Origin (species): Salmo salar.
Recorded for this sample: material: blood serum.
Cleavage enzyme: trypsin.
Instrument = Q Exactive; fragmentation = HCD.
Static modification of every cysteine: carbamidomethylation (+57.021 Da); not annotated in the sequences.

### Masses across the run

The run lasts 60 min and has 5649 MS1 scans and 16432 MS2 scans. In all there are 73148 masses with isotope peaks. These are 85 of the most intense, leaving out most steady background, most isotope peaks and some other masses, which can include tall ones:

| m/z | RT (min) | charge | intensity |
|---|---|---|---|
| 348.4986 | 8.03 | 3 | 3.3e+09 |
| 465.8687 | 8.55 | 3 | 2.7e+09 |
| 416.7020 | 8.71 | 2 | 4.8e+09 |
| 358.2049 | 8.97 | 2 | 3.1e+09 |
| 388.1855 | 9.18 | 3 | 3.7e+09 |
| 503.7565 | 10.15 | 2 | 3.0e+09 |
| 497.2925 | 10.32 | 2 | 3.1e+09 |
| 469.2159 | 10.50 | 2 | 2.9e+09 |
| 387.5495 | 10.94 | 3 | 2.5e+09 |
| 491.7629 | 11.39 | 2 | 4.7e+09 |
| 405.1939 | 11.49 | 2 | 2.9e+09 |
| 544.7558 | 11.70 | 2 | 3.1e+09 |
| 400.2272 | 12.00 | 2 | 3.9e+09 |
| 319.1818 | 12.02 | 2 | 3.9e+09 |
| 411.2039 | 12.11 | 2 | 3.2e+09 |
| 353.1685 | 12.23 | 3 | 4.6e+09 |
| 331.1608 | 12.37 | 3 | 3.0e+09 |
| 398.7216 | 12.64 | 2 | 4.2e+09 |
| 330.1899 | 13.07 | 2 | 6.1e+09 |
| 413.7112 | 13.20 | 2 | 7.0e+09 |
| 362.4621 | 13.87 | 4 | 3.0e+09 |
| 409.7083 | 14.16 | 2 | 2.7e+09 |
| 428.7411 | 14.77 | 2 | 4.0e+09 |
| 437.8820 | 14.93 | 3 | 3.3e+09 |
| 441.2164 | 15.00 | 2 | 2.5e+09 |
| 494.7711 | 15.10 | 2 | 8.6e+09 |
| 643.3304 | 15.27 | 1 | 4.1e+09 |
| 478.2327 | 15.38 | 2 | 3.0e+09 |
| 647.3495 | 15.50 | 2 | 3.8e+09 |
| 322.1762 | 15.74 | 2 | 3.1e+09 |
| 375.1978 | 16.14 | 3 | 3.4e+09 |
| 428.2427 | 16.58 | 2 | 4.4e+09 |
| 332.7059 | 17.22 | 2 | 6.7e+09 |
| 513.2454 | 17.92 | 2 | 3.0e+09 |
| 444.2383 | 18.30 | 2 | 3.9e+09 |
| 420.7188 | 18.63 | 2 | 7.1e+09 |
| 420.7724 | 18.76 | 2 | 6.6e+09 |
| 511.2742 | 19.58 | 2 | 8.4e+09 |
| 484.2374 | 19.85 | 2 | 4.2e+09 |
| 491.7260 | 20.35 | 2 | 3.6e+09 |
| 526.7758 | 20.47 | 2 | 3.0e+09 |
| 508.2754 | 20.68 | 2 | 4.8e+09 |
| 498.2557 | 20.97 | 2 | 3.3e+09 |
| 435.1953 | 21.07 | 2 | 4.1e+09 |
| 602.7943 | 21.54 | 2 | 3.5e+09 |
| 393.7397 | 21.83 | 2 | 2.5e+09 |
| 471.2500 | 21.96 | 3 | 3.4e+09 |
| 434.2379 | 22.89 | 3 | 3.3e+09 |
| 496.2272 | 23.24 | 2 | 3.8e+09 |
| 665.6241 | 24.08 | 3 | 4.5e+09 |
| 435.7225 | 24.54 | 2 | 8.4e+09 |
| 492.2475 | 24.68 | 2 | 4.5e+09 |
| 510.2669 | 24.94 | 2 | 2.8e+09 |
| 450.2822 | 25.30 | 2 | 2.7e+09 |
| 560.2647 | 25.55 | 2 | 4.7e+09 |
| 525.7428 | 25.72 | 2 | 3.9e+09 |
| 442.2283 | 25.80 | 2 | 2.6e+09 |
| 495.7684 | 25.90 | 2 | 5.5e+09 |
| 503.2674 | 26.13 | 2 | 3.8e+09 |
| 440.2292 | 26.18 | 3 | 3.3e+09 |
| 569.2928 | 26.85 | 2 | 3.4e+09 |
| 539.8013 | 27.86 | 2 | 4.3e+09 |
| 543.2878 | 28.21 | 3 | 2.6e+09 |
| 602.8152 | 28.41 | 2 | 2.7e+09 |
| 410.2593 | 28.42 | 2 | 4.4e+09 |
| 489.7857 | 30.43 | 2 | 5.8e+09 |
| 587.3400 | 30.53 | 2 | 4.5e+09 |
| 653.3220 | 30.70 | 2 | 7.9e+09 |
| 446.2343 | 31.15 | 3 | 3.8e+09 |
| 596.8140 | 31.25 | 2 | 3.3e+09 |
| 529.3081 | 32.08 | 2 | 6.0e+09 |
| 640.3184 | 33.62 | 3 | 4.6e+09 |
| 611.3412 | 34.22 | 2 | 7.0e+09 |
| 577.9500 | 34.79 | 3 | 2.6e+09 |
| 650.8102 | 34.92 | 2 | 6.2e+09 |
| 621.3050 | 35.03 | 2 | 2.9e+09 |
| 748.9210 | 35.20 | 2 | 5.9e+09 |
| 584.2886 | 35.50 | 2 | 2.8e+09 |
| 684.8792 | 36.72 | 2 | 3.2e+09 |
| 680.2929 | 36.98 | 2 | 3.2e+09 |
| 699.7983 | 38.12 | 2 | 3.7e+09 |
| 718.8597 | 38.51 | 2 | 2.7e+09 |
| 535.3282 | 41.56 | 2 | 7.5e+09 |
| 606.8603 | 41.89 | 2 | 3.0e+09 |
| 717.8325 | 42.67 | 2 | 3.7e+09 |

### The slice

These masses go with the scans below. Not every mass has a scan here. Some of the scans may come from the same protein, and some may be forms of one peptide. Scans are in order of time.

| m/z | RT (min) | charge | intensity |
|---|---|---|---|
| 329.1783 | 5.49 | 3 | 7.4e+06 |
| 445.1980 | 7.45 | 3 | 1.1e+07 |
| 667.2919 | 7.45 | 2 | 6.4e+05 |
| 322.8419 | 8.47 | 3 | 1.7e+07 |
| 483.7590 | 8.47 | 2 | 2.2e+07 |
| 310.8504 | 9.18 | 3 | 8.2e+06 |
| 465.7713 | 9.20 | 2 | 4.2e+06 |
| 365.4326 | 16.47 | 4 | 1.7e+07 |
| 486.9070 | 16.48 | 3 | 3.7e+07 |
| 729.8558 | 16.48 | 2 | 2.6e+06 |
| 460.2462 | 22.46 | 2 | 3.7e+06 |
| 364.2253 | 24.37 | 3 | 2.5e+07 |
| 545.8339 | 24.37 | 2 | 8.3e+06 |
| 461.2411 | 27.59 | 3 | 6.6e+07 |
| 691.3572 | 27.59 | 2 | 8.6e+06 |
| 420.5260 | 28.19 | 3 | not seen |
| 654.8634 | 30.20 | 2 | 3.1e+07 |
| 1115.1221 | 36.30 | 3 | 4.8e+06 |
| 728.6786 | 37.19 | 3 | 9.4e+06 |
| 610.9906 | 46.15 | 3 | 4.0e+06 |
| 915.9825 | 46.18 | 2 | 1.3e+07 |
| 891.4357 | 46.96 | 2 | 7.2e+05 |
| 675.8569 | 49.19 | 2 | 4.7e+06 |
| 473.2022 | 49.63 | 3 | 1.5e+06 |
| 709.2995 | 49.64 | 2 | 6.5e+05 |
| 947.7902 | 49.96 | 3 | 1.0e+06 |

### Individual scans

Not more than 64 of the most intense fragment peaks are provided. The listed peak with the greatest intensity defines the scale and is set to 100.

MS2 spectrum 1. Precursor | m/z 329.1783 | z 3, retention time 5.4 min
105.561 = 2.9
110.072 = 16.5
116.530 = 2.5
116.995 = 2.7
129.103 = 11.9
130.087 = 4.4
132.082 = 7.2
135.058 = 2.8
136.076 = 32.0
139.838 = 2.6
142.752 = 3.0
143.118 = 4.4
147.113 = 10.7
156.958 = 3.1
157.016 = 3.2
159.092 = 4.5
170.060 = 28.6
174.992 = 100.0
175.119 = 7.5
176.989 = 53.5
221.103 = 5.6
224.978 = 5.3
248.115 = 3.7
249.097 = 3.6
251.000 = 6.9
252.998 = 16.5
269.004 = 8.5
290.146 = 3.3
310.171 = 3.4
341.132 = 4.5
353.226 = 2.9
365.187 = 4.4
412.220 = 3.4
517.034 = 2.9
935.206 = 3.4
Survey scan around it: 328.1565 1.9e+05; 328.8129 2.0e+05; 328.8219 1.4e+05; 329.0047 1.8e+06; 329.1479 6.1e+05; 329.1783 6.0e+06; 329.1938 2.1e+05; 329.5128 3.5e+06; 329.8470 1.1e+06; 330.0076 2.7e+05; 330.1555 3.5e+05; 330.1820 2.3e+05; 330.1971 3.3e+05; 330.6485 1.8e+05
Fragment annotation: no assignments
Match: not identified

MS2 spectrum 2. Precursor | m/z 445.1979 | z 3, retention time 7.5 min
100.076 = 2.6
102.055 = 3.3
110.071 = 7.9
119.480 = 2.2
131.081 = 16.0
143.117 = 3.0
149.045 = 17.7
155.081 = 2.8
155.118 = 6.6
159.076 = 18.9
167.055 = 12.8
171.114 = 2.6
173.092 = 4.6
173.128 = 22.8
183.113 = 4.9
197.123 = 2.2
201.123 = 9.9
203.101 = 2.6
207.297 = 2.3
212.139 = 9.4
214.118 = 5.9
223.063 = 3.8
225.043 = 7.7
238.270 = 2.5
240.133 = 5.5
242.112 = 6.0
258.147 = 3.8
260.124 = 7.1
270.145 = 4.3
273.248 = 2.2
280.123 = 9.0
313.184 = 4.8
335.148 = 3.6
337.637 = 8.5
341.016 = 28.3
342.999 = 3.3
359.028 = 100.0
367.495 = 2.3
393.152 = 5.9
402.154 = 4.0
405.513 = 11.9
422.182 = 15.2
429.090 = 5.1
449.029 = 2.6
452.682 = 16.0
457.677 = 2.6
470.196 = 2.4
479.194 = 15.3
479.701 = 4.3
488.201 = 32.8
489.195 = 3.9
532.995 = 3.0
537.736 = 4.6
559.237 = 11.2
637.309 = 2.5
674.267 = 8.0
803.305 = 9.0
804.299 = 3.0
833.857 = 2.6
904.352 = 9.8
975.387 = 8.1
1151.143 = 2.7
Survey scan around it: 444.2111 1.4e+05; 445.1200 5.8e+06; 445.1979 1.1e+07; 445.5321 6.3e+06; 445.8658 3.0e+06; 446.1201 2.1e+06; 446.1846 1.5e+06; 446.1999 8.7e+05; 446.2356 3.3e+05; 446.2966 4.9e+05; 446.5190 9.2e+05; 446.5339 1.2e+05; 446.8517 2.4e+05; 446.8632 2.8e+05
Fragment annotation:
ion	m/z
y8++	488.201
b2	159.076
a2	131.081
y7++	452.682
y8-H2O++	479.194
y3	422.182
y4	559.237
y7	904.352
y4++	280.123
y6	803.305
y5++	337.637
y8	975.387
y5	674.267
imm(H)	110.071
b3	260.124
b3-H2O	242.112
y6-H2O++	393.152
y9++	537.736
y6++	402.154
y2	335.148
imm(E)	102.055
Match: TGTVATEDHSCR [secure]
Source protein: Alpha-2-antiplasmin-like (LOC106603572, A0A1S3RM62)

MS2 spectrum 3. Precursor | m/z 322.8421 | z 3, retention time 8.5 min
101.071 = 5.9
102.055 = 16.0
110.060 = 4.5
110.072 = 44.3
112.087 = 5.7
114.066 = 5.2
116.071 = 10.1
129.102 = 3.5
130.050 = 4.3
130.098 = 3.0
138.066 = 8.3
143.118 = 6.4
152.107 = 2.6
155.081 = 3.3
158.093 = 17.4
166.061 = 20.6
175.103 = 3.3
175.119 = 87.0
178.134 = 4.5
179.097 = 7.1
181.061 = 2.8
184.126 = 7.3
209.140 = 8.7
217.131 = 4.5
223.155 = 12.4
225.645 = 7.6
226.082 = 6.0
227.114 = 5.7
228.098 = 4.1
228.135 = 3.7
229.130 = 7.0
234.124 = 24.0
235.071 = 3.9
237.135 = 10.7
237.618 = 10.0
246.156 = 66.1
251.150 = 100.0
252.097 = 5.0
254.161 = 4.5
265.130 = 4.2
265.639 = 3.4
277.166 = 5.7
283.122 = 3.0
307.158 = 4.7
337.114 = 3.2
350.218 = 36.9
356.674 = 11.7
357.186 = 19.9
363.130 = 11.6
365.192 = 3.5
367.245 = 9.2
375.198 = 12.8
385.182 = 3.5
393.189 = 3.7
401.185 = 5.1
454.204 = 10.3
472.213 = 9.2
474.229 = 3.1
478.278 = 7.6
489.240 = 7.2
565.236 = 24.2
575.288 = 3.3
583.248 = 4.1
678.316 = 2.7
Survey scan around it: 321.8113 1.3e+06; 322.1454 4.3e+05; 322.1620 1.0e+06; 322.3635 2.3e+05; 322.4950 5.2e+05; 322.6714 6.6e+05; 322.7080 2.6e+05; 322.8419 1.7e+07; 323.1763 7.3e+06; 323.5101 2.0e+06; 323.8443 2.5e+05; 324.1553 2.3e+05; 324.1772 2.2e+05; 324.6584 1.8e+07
Fragment annotation:
ion	m/z
b2	251.150
y1	175.119
y2	246.156
imm(H)	110.072
b3	350.218
y3-H2O	357.186
y1-NH3	158.093
imm(E)	102.055
y3	375.198
a2	223.155
HV internal	237.135
y4-NH3	472.213
HV-CO internal	209.140
b4	478.278
y4	489.240
y3-H2O++	179.097
y2-NH3	229.130
imm(Q)	101.071
imm(R-NH3)	112.087
VQ internal	228.135
HVQ internal	365.192
b5-NH3	575.288
Match: LHVQNEAR [secure]
Source protein: Sulfhydryl oxidase (LOC106584316, A0A1S3PBL0)

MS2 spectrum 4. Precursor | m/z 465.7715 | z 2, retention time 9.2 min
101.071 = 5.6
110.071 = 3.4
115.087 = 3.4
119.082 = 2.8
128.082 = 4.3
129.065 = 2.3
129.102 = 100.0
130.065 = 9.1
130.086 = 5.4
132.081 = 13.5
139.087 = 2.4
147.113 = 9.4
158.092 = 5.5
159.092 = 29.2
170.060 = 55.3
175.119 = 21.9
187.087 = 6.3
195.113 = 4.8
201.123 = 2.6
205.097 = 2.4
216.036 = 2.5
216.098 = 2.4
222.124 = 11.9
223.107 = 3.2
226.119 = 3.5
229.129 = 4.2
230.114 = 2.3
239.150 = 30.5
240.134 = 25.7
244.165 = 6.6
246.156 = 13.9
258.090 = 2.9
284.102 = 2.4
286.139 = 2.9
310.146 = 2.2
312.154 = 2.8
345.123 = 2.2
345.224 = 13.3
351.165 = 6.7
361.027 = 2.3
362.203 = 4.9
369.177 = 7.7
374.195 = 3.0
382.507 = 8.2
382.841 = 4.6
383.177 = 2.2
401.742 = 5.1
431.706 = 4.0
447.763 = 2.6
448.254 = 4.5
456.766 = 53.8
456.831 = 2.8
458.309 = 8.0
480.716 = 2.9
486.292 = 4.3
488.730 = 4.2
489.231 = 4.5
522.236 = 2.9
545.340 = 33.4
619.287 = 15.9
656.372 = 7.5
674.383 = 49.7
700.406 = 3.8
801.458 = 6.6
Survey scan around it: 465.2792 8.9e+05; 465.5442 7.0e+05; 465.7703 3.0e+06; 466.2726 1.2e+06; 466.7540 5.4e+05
Fragment annotation:
ion	m/z
p-H2O++	456.766
y6	674.383
y5	545.340
b2-H2O	239.150
b2-NH3	240.134
y1	175.119
y2	246.156
y3	345.224
y4	458.309
b3-NH3	369.177
y6-H2O	656.372
a1	101.071
y1-NH3	158.092
y7++	401.742
y2-NH3	229.129
SL internal	201.123
Match: QKESLVAR [secure]
Source protein: Sulfhydryl oxidase (LOC106584316, A0A1S3PBL0)

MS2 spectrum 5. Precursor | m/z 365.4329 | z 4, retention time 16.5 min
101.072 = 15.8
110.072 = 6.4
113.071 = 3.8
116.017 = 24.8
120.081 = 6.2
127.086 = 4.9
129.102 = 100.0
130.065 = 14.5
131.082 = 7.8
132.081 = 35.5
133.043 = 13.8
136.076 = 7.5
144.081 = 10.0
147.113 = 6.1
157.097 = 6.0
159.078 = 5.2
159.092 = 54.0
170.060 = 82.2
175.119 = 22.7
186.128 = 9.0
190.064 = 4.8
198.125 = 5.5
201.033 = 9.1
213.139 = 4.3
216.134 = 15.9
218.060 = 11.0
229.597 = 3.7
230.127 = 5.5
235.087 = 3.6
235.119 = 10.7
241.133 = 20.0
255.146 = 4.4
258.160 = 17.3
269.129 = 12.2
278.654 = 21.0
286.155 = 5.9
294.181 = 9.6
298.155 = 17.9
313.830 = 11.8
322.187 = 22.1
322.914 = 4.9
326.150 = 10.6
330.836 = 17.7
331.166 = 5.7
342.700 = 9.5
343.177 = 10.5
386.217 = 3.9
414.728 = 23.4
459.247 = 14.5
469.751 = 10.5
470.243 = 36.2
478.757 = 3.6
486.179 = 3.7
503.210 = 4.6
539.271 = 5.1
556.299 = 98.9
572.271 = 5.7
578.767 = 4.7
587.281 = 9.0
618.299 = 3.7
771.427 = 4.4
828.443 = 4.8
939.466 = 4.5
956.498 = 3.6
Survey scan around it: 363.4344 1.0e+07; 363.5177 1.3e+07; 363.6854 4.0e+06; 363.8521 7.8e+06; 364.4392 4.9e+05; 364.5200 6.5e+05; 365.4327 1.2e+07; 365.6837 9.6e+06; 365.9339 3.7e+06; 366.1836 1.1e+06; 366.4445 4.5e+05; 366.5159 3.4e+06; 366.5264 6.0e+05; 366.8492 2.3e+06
Fragment annotation:
ion	m/z
VG-CO internal	129.102
y4	556.299
imm(W)	159.092
y8-NH3++	470.243
y7++	414.728
y1	175.119
y2	322.187
y4++	278.654
a2	258.160
SK internal	216.134
imm(Q)	101.072
y3	459.247
imm(C(cam))	133.043
GC internal	218.060
PH internal	235.119
y8-H2O++	469.751
b3	343.177
y5++	342.700
y10++	587.281
imm(H)	110.072
imm(F)	120.081
VG internal	157.097
b2	286.155
y3++	230.127
SK-H2O internal	198.125
y4-NH3	539.271
GC-CO internal	190.064
y7	828.443
y10-NH3++	578.767
b4	503.210
y6	771.427
y6++	386.217
y8++	478.757
y8	956.498
Match: WVGCQGSKPHFR [secure]
Source protein: Sulfhydryl oxidase (LOC106584316, A0A1S3PBL0)

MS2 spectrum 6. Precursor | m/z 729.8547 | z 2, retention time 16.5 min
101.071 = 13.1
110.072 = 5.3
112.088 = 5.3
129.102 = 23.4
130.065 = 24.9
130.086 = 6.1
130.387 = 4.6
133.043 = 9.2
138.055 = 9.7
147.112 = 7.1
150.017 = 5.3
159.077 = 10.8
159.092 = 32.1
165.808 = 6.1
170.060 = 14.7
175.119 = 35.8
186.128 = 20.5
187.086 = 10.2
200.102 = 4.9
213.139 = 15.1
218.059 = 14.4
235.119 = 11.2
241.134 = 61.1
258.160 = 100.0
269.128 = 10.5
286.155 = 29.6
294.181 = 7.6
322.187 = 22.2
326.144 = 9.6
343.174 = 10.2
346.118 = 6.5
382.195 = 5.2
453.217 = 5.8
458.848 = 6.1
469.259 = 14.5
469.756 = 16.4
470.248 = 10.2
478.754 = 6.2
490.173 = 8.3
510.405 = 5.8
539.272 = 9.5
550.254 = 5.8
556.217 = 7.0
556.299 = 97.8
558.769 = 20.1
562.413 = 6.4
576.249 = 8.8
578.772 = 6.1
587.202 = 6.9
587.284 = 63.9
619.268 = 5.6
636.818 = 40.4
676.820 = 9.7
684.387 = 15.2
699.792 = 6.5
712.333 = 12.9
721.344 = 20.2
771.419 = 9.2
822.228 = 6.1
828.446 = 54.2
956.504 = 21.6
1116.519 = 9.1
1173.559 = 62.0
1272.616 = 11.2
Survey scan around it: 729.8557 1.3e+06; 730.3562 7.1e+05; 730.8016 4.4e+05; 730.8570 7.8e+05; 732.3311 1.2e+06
The same neutral mass as scan 5, in a different charge state and at about the same time. The peaks in common include that scan's y1, y2, y4, y6, y7, y8, y8++ and y10++.
Fragment annotation:
ion	m/z
a2	258.160
y4	556.299
y10++	587.284
y10	1173.559
y7	828.446
y11++	636.818
y1	175.119
imm(W)	159.092
b2	286.155
y2	322.187
y8	956.504
p-NH3++	721.344
y9++	558.769
y8-H2O++	469.756
y5	684.387
GC internal	218.059
imm(Q)	101.071
y11	1272.616
PH internal	235.119
b3	343.174
y8-NH3++	470.248
y4-NH3	539.272
y6	771.419
imm(C(cam))	133.043
y9	1116.519
GCQ internal	346.118
y8++	478.754
y10-NH3++	578.772
y9-NH3++	550.254
imm(R-NH3)	112.088
imm(H)	110.072
Match: WVGCQGSKPHFR [secure]
Source protein: Sulfhydryl oxidase (LOC106584316, A0A1S3PBL0)

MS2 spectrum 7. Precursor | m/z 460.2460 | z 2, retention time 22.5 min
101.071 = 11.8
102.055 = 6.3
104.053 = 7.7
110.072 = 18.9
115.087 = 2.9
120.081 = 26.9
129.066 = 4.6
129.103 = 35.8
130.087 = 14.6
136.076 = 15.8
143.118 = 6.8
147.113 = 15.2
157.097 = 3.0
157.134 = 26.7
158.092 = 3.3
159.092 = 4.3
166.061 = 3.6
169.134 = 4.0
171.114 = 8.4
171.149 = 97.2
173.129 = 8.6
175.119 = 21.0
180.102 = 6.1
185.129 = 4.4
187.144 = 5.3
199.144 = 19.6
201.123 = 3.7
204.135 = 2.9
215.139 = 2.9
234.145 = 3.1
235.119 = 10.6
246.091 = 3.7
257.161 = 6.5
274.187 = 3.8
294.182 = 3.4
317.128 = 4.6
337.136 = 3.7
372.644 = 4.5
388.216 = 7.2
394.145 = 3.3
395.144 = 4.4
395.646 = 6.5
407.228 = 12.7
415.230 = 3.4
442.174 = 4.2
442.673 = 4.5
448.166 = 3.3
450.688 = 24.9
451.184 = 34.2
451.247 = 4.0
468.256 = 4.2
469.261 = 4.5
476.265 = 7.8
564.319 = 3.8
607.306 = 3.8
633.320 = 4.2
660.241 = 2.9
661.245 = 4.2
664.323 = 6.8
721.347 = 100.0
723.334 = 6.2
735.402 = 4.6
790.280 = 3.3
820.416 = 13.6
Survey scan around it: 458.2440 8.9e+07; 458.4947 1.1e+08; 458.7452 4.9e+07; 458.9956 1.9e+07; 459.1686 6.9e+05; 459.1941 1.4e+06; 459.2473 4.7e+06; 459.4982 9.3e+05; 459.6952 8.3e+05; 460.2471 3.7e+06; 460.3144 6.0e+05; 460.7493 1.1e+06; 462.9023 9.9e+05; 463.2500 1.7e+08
Fragment annotation:
ion	m/z
y7	721.347
a2	171.149
VG-CO internal	129.103
y1	175.119
b2	199.144
y8	820.416
y4	476.265
imm(M)	104.053
y6	664.323
y2-NH3	257.161
GGMA internal	317.128
y5	607.306
y2	274.187
GGM internal	246.091
y1-NH3	158.092
VG internal	157.097
Match: VVGGMAMVR [secure]
Source protein: a variant or close relative of Aminopeptidase W07G4.4 (LOC106580446, A0A1S3NP26)

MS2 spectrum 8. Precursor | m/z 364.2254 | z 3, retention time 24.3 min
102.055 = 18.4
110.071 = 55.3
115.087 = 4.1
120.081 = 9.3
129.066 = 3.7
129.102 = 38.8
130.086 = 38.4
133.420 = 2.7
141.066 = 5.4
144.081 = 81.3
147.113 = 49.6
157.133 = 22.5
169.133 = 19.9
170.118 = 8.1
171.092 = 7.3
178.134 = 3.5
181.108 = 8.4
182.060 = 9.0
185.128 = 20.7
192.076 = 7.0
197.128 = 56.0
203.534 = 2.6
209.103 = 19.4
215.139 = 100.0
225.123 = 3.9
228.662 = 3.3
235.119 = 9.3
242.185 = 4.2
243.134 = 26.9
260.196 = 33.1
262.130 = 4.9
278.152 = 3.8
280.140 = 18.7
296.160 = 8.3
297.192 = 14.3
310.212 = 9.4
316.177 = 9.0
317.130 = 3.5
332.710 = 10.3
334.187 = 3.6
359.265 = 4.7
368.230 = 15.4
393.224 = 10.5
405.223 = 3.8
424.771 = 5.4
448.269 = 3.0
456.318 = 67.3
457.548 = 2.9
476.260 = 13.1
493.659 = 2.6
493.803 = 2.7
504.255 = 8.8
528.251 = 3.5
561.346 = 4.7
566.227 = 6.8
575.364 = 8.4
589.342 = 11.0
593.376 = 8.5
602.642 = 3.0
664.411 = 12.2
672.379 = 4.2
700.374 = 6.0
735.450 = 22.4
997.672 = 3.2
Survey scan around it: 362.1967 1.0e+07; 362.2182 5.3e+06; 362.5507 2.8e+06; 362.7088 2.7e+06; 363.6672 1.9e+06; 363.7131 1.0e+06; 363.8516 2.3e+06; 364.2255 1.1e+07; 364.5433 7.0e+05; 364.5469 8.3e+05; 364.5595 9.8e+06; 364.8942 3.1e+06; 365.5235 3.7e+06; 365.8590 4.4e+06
Fragment annotation:
ion	m/z
a2	215.139
y4	456.318
PV internal	197.128
imm(H)	110.071
y1	147.113
y1-H2O	129.102
y1-NH3	130.086
y2	260.196
b2	243.134
LA-CO internal	157.133
y7	735.450
LA internal	185.128
PV-CO internal	169.133
AH internal	209.103
AAH internal	280.140
imm(E)	102.055
y7++	368.230
y5++	297.192
y6	664.411
LAAH internal	393.224
y6++	332.710
PVI internal	310.212
HP internal	235.119
y5	593.376
AH-CO internal	181.108
y8++	424.771
y3	359.265
y2-H2O	242.185
b2-H2O	225.123
AHPV internal	405.223
HPV internal	334.187
y4++	228.662
Match: LELAAHPVIK [secure]
Source protein: Sulfhydryl oxidase (LOC106584316, A0A1S3PBL0)

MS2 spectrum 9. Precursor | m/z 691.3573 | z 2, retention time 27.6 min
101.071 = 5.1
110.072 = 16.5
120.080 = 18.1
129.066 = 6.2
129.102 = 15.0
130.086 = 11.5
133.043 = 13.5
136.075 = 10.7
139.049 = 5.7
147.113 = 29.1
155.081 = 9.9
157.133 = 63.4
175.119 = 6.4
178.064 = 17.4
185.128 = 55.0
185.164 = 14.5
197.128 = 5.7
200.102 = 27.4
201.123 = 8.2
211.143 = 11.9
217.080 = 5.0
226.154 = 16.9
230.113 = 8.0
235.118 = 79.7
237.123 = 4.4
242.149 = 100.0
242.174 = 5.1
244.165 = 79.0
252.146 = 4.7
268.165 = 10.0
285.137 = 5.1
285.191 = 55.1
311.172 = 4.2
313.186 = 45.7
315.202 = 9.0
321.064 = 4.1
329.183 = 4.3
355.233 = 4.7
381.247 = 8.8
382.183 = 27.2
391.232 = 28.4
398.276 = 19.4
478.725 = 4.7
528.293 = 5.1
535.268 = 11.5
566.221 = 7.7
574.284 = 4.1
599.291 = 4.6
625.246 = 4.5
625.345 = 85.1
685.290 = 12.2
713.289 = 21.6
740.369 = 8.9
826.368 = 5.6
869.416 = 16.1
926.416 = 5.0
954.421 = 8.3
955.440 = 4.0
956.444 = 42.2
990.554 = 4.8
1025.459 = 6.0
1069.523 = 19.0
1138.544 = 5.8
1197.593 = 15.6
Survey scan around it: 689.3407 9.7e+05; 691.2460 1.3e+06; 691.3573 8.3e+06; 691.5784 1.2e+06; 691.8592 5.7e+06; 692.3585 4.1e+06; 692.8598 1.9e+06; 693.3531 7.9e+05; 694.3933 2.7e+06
Fragment annotation:
ion	m/z
b3	242.149
y5	625.345
PH internal	235.118
y2	244.165
a2	157.133
a4	285.191
b2	185.128
b4	313.186
y8	956.444
y1	147.113
y3	391.232
AGA internal	200.102
PHF internal	382.183
y9	1069.523
imm(F)	120.080
y2-H2O	226.154
imm(H)	110.072
y7	869.416
y11	1197.593
y1-H2O	129.102
y9++	535.268
y1-NH3	130.086
y6	740.369
LS internal	201.123
AG internal	129.066
b11	1138.544
AG-CO internal	101.071
y4	528.293
SE internal	217.080
y8++	478.725
y11++	599.291
GALS internal	329.183
Match: LAGALSEDPHFPK [secure]
Source protein: Sulfhydryl oxidase (LOC106584316, A0A1S3PBL0)

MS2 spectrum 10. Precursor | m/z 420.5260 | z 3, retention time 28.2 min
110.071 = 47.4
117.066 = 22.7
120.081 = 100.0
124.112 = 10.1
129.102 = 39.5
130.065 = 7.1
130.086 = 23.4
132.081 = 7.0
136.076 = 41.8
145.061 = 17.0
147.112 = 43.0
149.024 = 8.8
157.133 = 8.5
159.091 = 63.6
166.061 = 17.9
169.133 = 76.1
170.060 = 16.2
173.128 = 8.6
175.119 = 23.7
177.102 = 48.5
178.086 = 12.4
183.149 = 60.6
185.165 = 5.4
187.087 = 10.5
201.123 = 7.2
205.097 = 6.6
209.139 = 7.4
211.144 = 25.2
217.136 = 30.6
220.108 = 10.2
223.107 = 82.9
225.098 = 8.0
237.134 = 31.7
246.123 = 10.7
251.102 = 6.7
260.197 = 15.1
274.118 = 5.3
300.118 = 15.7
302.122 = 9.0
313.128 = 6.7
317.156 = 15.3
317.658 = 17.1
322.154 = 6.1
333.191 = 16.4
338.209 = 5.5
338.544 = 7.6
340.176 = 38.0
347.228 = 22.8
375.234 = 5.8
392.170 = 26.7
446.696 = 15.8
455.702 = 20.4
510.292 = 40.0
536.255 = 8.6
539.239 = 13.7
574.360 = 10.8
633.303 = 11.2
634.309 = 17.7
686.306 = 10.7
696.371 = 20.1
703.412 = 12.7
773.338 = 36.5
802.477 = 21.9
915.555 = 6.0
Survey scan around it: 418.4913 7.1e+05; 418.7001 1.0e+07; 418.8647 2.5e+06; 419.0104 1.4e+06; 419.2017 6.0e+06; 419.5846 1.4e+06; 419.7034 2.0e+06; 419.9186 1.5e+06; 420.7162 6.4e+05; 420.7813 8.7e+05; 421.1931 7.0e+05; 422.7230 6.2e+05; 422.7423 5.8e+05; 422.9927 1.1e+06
Fragment annotation:
ion	m/z
imm(F)	120.081
a2	223.107
imm(H)	110.071
imm(Y)	136.076
y6	773.338
y3	392.170
y1	175.119
y7++	455.702
y7-H2O++	446.696
y4	539.239
y5	686.306
b2	251.102
Match: SYVHSFFGCR [secure]
Source protein: Sulfhydryl oxidase (LOC106584316, A0A1S3PBL0)

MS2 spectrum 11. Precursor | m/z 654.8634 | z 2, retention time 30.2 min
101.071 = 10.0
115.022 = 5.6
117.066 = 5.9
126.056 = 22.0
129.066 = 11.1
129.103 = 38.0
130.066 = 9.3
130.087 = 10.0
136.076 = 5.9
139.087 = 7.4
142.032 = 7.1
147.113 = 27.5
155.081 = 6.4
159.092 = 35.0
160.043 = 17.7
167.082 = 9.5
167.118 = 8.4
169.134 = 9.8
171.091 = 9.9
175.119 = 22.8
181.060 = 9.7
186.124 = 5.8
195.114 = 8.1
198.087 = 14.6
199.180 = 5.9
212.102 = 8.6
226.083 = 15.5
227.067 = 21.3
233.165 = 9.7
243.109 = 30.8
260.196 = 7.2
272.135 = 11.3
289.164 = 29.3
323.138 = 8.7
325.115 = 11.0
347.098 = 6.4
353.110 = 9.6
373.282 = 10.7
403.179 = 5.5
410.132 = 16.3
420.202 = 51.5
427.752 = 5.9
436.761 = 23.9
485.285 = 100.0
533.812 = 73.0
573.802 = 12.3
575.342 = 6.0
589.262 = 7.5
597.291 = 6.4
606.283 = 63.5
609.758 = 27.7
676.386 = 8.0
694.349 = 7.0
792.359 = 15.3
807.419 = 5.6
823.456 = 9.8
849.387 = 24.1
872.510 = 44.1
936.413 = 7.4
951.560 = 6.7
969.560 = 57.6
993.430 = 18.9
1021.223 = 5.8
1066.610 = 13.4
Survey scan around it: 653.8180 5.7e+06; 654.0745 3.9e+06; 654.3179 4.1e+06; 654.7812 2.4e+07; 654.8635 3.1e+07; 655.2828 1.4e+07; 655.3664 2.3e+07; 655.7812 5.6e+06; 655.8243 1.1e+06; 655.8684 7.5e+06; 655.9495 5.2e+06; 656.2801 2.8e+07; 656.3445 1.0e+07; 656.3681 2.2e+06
Fragment annotation:
ion	m/z
y9++	485.285
y10++	533.812
y9	969.560
y8	872.510
y1-H2O	129.103
b3	243.109
y1	147.113
y8++	436.761
b3-NH3	226.083
y10	1066.610
b2	129.066
y3	373.282
a2	101.071
y1-NH3	130.087
b4-NH3	323.138
NP internal	212.102
PP-CO internal	167.118
PP internal	195.114
y6	676.386
y2	260.196
y9-H2O	951.560
PPVTSD internal	597.291
y5	575.342
y8-H2O++	427.752
Match: AGNPPPVTSDLLK [secure]
Source protein: Sulfhydryl oxidase (LOC106584316, A0A1S3PBL0)

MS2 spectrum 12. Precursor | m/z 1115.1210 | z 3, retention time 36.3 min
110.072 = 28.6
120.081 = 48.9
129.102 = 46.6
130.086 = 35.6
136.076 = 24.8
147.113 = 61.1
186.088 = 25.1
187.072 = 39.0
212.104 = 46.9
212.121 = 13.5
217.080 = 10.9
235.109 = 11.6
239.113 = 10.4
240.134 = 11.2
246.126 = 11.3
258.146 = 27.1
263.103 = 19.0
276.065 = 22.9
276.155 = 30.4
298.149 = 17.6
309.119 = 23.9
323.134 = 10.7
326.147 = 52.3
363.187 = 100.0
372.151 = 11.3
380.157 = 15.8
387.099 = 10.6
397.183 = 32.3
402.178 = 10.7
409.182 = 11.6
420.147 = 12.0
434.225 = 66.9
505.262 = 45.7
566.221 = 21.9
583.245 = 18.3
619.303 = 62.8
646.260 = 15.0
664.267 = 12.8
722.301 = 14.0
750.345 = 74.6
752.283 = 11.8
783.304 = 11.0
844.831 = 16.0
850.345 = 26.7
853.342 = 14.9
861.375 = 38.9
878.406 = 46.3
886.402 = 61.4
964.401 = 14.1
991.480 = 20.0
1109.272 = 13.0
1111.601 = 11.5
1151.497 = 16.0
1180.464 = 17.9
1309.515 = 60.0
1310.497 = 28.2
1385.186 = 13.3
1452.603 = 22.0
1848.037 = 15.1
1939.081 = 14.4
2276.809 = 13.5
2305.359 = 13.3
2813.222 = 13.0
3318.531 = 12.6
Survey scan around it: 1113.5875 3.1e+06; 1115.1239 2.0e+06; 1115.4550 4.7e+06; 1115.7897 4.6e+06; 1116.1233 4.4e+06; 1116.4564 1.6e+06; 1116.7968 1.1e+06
Fragment annotation:
ion	m/z
y3	363.187
y7	750.345
y4	434.225
y6	619.303
y1	147.113
b10	1309.515
PNN internal	326.147
imm(F)	120.081
PN internal	212.104
y1-H2O	129.102
y8	878.406
y5	505.262
GE internal	187.072
y8-NH3	861.375
y1-NH3	130.086
PNNA internal	397.183
y2	276.155
imm(H)	110.072
y2-H2O	258.146
b6	850.345
NA internal	186.088
imm(Y)	136.076
DC internal	276.065
y13	1452.603
y9	991.480
b2	263.103
PNNAGE internal	583.245
b9	1180.464
b14-NH3++	844.831
y10	1151.497
b5-H2O	646.260
b14++	853.342
b7	964.401
b5	664.267
b12-NH3++	752.283
a2	235.109
NAGE internal	372.151
TD internal	217.080
YTH internal	402.178
TH internal	239.113
Match: FDYTHWNTDEPNNAGEGEDCLQMNAASEK [secure]
Source protein: a variant or close relative of Ladderlectin (LOC106590962, A0ABM3EDF1)

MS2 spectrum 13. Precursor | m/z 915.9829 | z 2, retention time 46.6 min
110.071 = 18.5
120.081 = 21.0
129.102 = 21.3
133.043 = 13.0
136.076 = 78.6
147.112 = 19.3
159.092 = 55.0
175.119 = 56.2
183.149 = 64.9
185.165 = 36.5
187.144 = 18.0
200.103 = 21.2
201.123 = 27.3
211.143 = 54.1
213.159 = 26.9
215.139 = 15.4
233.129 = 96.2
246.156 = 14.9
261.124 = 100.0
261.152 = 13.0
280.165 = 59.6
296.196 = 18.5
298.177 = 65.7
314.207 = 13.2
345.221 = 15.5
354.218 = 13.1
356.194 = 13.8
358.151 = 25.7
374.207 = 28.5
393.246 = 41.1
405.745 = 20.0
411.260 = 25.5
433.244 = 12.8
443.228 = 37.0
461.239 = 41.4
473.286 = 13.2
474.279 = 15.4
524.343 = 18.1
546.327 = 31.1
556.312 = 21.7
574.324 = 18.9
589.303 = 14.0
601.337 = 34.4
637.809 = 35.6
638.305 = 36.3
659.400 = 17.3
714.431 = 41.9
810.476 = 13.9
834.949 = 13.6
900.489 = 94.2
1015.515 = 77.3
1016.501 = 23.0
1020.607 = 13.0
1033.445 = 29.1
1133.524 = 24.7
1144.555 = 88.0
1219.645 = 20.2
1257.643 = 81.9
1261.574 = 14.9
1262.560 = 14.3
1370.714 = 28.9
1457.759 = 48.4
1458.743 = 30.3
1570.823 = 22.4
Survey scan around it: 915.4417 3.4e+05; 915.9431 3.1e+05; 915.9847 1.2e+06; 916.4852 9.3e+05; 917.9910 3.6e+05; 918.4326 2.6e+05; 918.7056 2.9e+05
Fragment annotation:
ion	m/z
b2	261.124
a2	233.129
y9	900.489
y11	1144.555
y12	1257.643
imm(Y)	136.076
y10	1015.515
PLS internal	298.177
PL-CO internal	183.149
PLS-H2O internal	280.165
y1	175.119
PL internal	211.143
y14	1457.759
y7	714.431
b4	461.239
b4-H2O	443.228
y6	601.337
a5	546.327
b3	374.207
LS internal	201.123
PLSL internal	411.260
b5-H2O	556.312
AQ internal	200.103
b5	574.324
LSL-H2O internal	296.196
PLSLL internal	524.343
y3	345.221
y2	246.156
b3-H2O	356.194
y4	473.286
LSL internal	314.207
a4	433.244
Match: YPLSLLEDGELGAQVAR [secure]
Source protein: Alpha-2-antiplasmin-like (LOC106603572, A0A1S3RM62)

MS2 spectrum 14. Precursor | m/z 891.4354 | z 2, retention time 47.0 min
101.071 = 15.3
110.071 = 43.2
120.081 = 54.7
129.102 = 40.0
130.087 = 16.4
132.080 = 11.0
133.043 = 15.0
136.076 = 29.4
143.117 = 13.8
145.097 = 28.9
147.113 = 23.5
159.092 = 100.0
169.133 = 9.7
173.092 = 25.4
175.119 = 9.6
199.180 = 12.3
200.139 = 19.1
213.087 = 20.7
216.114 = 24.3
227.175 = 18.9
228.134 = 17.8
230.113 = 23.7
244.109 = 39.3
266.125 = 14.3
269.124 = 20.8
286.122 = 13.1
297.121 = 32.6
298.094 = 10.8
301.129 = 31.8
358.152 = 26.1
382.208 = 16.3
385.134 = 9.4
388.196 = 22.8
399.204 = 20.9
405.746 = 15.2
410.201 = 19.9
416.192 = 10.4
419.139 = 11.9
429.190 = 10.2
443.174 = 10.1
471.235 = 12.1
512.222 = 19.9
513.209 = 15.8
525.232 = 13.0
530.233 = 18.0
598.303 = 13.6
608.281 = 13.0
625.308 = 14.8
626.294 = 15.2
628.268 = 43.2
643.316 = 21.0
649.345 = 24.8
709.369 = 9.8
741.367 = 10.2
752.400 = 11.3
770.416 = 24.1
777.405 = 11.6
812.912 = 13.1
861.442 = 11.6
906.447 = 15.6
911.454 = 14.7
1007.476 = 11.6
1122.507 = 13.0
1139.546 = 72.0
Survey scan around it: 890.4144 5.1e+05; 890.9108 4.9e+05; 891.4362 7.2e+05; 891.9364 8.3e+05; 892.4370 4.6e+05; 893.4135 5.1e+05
Fragment annotation: no assignments
Match: unknown

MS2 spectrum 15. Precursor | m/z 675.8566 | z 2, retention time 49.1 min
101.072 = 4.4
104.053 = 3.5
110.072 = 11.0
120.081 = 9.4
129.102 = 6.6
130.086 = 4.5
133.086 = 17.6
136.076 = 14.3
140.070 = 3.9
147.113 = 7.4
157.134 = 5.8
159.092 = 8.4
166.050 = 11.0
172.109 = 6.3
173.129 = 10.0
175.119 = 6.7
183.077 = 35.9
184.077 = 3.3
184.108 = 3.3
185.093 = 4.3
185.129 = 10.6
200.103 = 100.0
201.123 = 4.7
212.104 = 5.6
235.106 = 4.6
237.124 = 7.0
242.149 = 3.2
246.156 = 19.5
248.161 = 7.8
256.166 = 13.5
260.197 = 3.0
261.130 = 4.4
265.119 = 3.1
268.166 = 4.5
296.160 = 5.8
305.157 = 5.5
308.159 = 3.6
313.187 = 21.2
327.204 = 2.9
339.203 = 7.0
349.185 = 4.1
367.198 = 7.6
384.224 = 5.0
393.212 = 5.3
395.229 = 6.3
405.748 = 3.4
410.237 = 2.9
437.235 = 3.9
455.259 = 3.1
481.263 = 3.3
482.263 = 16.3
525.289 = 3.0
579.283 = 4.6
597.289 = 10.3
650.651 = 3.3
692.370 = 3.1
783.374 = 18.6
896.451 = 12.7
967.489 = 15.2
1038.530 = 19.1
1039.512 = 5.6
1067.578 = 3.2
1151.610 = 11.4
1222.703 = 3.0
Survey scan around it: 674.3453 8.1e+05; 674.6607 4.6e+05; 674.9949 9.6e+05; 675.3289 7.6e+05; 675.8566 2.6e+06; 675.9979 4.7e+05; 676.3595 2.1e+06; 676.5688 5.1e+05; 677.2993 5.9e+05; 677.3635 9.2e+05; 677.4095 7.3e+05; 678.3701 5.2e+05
Fragment annotation:
ion	m/z
b2	200.103
b2-NH3	183.077
b3	313.187
y9	1038.530
y6	783.374
y4	482.263
y8	967.489
LAA internal	256.166
y7	896.451
y10	1151.610
LA internal	185.129
y5	597.289
imm(F)	120.081
imm(W)	159.092
y2	248.161
b4-NH3	367.198
y1	147.113
y1-H2O	129.102
a2	172.109
y3	395.229
b3-NH3	296.160
LA-CO internal	157.134
b4	384.224
y5-H2O	579.283
SF internal	235.106
y1-NH3	130.086
imm(Q)	101.072
QL internal	242.149
b5	455.259
Match: AQLAALWDSFTK [secure]
Source protein: Apolipoprotein A-IV (APOA4, B5XCQ3)

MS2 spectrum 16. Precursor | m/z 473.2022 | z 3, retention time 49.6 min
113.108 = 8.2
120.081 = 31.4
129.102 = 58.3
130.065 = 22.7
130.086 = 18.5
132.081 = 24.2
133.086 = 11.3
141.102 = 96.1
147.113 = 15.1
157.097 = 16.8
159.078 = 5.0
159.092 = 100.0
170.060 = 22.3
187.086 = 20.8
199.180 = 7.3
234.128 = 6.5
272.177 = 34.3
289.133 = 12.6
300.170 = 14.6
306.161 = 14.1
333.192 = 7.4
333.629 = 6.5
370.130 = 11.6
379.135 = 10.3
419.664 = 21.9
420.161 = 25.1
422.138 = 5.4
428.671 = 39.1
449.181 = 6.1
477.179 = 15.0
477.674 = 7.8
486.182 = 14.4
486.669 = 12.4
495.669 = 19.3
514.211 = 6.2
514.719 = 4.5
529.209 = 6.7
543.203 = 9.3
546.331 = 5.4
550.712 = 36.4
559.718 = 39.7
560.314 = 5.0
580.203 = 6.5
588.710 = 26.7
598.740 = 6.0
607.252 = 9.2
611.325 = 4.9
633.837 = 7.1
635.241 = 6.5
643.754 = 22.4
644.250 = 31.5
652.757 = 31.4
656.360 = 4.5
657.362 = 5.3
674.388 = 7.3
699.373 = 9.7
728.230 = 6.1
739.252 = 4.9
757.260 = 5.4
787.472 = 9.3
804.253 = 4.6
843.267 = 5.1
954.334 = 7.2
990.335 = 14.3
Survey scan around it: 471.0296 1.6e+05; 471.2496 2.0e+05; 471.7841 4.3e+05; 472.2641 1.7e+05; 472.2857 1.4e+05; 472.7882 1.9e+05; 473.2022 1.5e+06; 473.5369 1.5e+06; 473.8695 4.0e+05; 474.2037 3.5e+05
Fragment annotation:
ion	m/z
imm(W)	159.092
y1-H2O	129.102
y8++	559.718
y6++	428.671
y8-H2O++	550.712
a2	272.177
y9-NH3++	644.250
imm(F)	120.081
y9++	652.757
y6-NH3++	420.161
y9-H2O++	643.754
y6-H2O++	419.664
y1-NH3	130.086
y1	147.113
y7-H2O++	477.179
b2	300.170
y7++	486.182
y5-H2O++	370.130
y5++	379.135
y7-NH3++	477.674
y2	333.192
y7-NH3	954.334
WFD internal	449.181
y5	757.260
y5-H2O	739.252
Match: LWFDVPCEWK + a calcium ion in place of two protons (+37.947 Da) (site open) [probable]
Source protein: Ladderlectin (LOC106590962, A0ABM3EDF1)

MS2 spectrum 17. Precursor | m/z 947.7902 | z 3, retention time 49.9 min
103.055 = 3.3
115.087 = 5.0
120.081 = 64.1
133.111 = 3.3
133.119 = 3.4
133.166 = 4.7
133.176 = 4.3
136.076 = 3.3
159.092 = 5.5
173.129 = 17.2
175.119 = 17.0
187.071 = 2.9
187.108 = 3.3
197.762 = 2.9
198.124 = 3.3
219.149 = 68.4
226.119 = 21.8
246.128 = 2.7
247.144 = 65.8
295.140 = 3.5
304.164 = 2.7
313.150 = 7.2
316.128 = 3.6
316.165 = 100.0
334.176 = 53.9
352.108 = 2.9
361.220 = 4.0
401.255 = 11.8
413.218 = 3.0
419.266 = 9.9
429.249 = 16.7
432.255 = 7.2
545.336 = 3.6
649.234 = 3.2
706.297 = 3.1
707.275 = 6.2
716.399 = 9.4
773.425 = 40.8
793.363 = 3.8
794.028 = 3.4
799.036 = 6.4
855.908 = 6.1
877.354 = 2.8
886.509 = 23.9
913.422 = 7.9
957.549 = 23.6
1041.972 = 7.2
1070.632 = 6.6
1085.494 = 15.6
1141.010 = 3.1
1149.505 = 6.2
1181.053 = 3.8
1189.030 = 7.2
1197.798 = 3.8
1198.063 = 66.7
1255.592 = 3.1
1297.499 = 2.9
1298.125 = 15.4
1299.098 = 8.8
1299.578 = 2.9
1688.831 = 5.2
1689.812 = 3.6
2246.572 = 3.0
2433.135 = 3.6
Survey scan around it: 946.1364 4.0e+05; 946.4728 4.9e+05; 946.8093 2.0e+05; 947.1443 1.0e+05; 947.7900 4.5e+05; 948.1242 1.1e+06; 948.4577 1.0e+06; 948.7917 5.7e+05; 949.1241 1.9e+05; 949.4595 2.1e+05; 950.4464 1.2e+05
Fragment annotation:
ion	m/z
b3-H2O	316.165
a2	219.149
y22++	1198.063
b2	247.144
imm(F)	120.081
b3	334.176
y8	773.425
y9	886.509
y10	957.549
PQ internal	226.119
y1	175.119
b4-H2O	429.249
y20++	1085.494
y24++	1298.125
y7	716.399
y17++	913.422
y4	432.255
y22-H2O++	1189.030
PQS internal	313.150
y19++	1041.972
y11	1070.632
y16++	855.908
imm(W)	159.092
y3	361.220
y5	545.336
PQS-H2O internal	295.140
PQ-CO internal	198.124
VS internal	187.108
y21-NH3++	1141.010
AD internal	187.071
Match: FVSIPQSWADSEQNCLALGGNLASVR, carrying a sodium ion in place of a proton (+21.982 Da) at an undetermined site [probable]
Source protein: Ladderlectin (LOC106590962, A0ABM3EDF1)

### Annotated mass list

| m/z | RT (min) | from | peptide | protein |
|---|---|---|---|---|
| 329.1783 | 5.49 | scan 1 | not assigned | - |
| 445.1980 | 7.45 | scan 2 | TGTVATEDHSCR | Alpha-2-antiplasmin-like (A0A1S3RM62) |
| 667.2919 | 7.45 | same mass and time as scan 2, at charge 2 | TGTVATEDHSCR | Alpha-2-antiplasmin-like (A0A1S3RM62) |
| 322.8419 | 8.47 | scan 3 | LHVQNEAR | Sulfhydryl oxidase (A0A1S3PBL0) |
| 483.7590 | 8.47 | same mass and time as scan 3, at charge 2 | LHVQNEAR | Sulfhydryl oxidase (A0A1S3PBL0) |
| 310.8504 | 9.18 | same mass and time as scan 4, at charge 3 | QKESLVAR | Sulfhydryl oxidase (A0A1S3PBL0) |
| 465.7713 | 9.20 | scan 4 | QKESLVAR | Sulfhydryl oxidase (A0A1S3PBL0) |
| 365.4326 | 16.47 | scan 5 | WVGCQGSKPHFR | Sulfhydryl oxidase (A0A1S3PBL0) |
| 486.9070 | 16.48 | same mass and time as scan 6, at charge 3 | WVGCQGSKPHFR | Sulfhydryl oxidase (A0A1S3PBL0) |
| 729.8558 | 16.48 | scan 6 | WVGCQGSKPHFR | Sulfhydryl oxidase (A0A1S3PBL0) |
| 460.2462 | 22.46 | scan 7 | VVGGMAMVR | a variant or close relative of Aminopeptidase W07G4.4 (A0A1S3NP26) |
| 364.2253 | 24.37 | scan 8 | LELAAHPVIK | Sulfhydryl oxidase (A0A1S3PBL0) |
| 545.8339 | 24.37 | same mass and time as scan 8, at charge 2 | LELAAHPVIK | Sulfhydryl oxidase (A0A1S3PBL0) |
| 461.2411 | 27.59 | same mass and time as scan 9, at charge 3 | LAGALSEDPHFPK | Sulfhydryl oxidase (A0A1S3PBL0) |
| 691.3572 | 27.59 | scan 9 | LAGALSEDPHFPK | Sulfhydryl oxidase (A0A1S3PBL0) |
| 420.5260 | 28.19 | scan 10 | SYVHSFFGCR | Sulfhydryl oxidase (A0A1S3PBL0) |
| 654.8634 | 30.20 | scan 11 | AGNPPPVTSDLLK | Sulfhydryl oxidase (A0A1S3PBL0) |
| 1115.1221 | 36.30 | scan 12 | FDYTHWNTDEPNNAGEGEDCLQMNAASEK | a variant or close relative of Ladderlectin (A0ABM3EDF1) |
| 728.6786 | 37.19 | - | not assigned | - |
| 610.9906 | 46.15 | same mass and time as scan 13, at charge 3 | YPLSLLEDGELGAQVAR | Alpha-2-antiplasmin-like (A0A1S3RM62) |
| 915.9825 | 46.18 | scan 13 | YPLSLLEDGELGAQVAR | Alpha-2-antiplasmin-like (A0A1S3RM62) |
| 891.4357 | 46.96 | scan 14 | not assigned | - |
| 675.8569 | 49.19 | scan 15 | AQLAALWDSFTK | APOA4 |
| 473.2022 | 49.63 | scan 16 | LWFDVPCEWK plus a calcium ion in place of two protons (+37.947 Da), site not determined | Ladderlectin (A0ABM3EDF1) |
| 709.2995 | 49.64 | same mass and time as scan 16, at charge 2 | LWFDVPCEWK + a calcium ion in place of two protons (+37.947 Da) (site open) | Ladderlectin (A0ABM3EDF1) |
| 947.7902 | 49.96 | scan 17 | FVSIPQSWADSEQNCLALGGNLASVR and a sodium ion in place of a proton (+21.982 Da), position not fixed by the fragments | Ladderlectin (A0ABM3EDF1) |

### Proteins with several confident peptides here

- Scans 2 and 13: 2 peptides of Alpha-2-antiplasmin-like (LOC106603572, A0A1S3RM62). These scans cover residues 22-33 and 231-247 of its 501 residues.
- Scans 3, 4, 5, 6, 8, 9, 10 and 11: 7 peptides of Sulfhydryl oxidase (LOC106584316, A0A1S3PBL0). These scans cover residues 259-266, 282-294, 324-333, 402-413, 447-456, 494-506 and 561-568 of its 812 residues.
- Scans 12, 16 and 17: 3 peptides of Ladderlectin (LOC106590962, A0ABM3EDF1) or of its close relatives.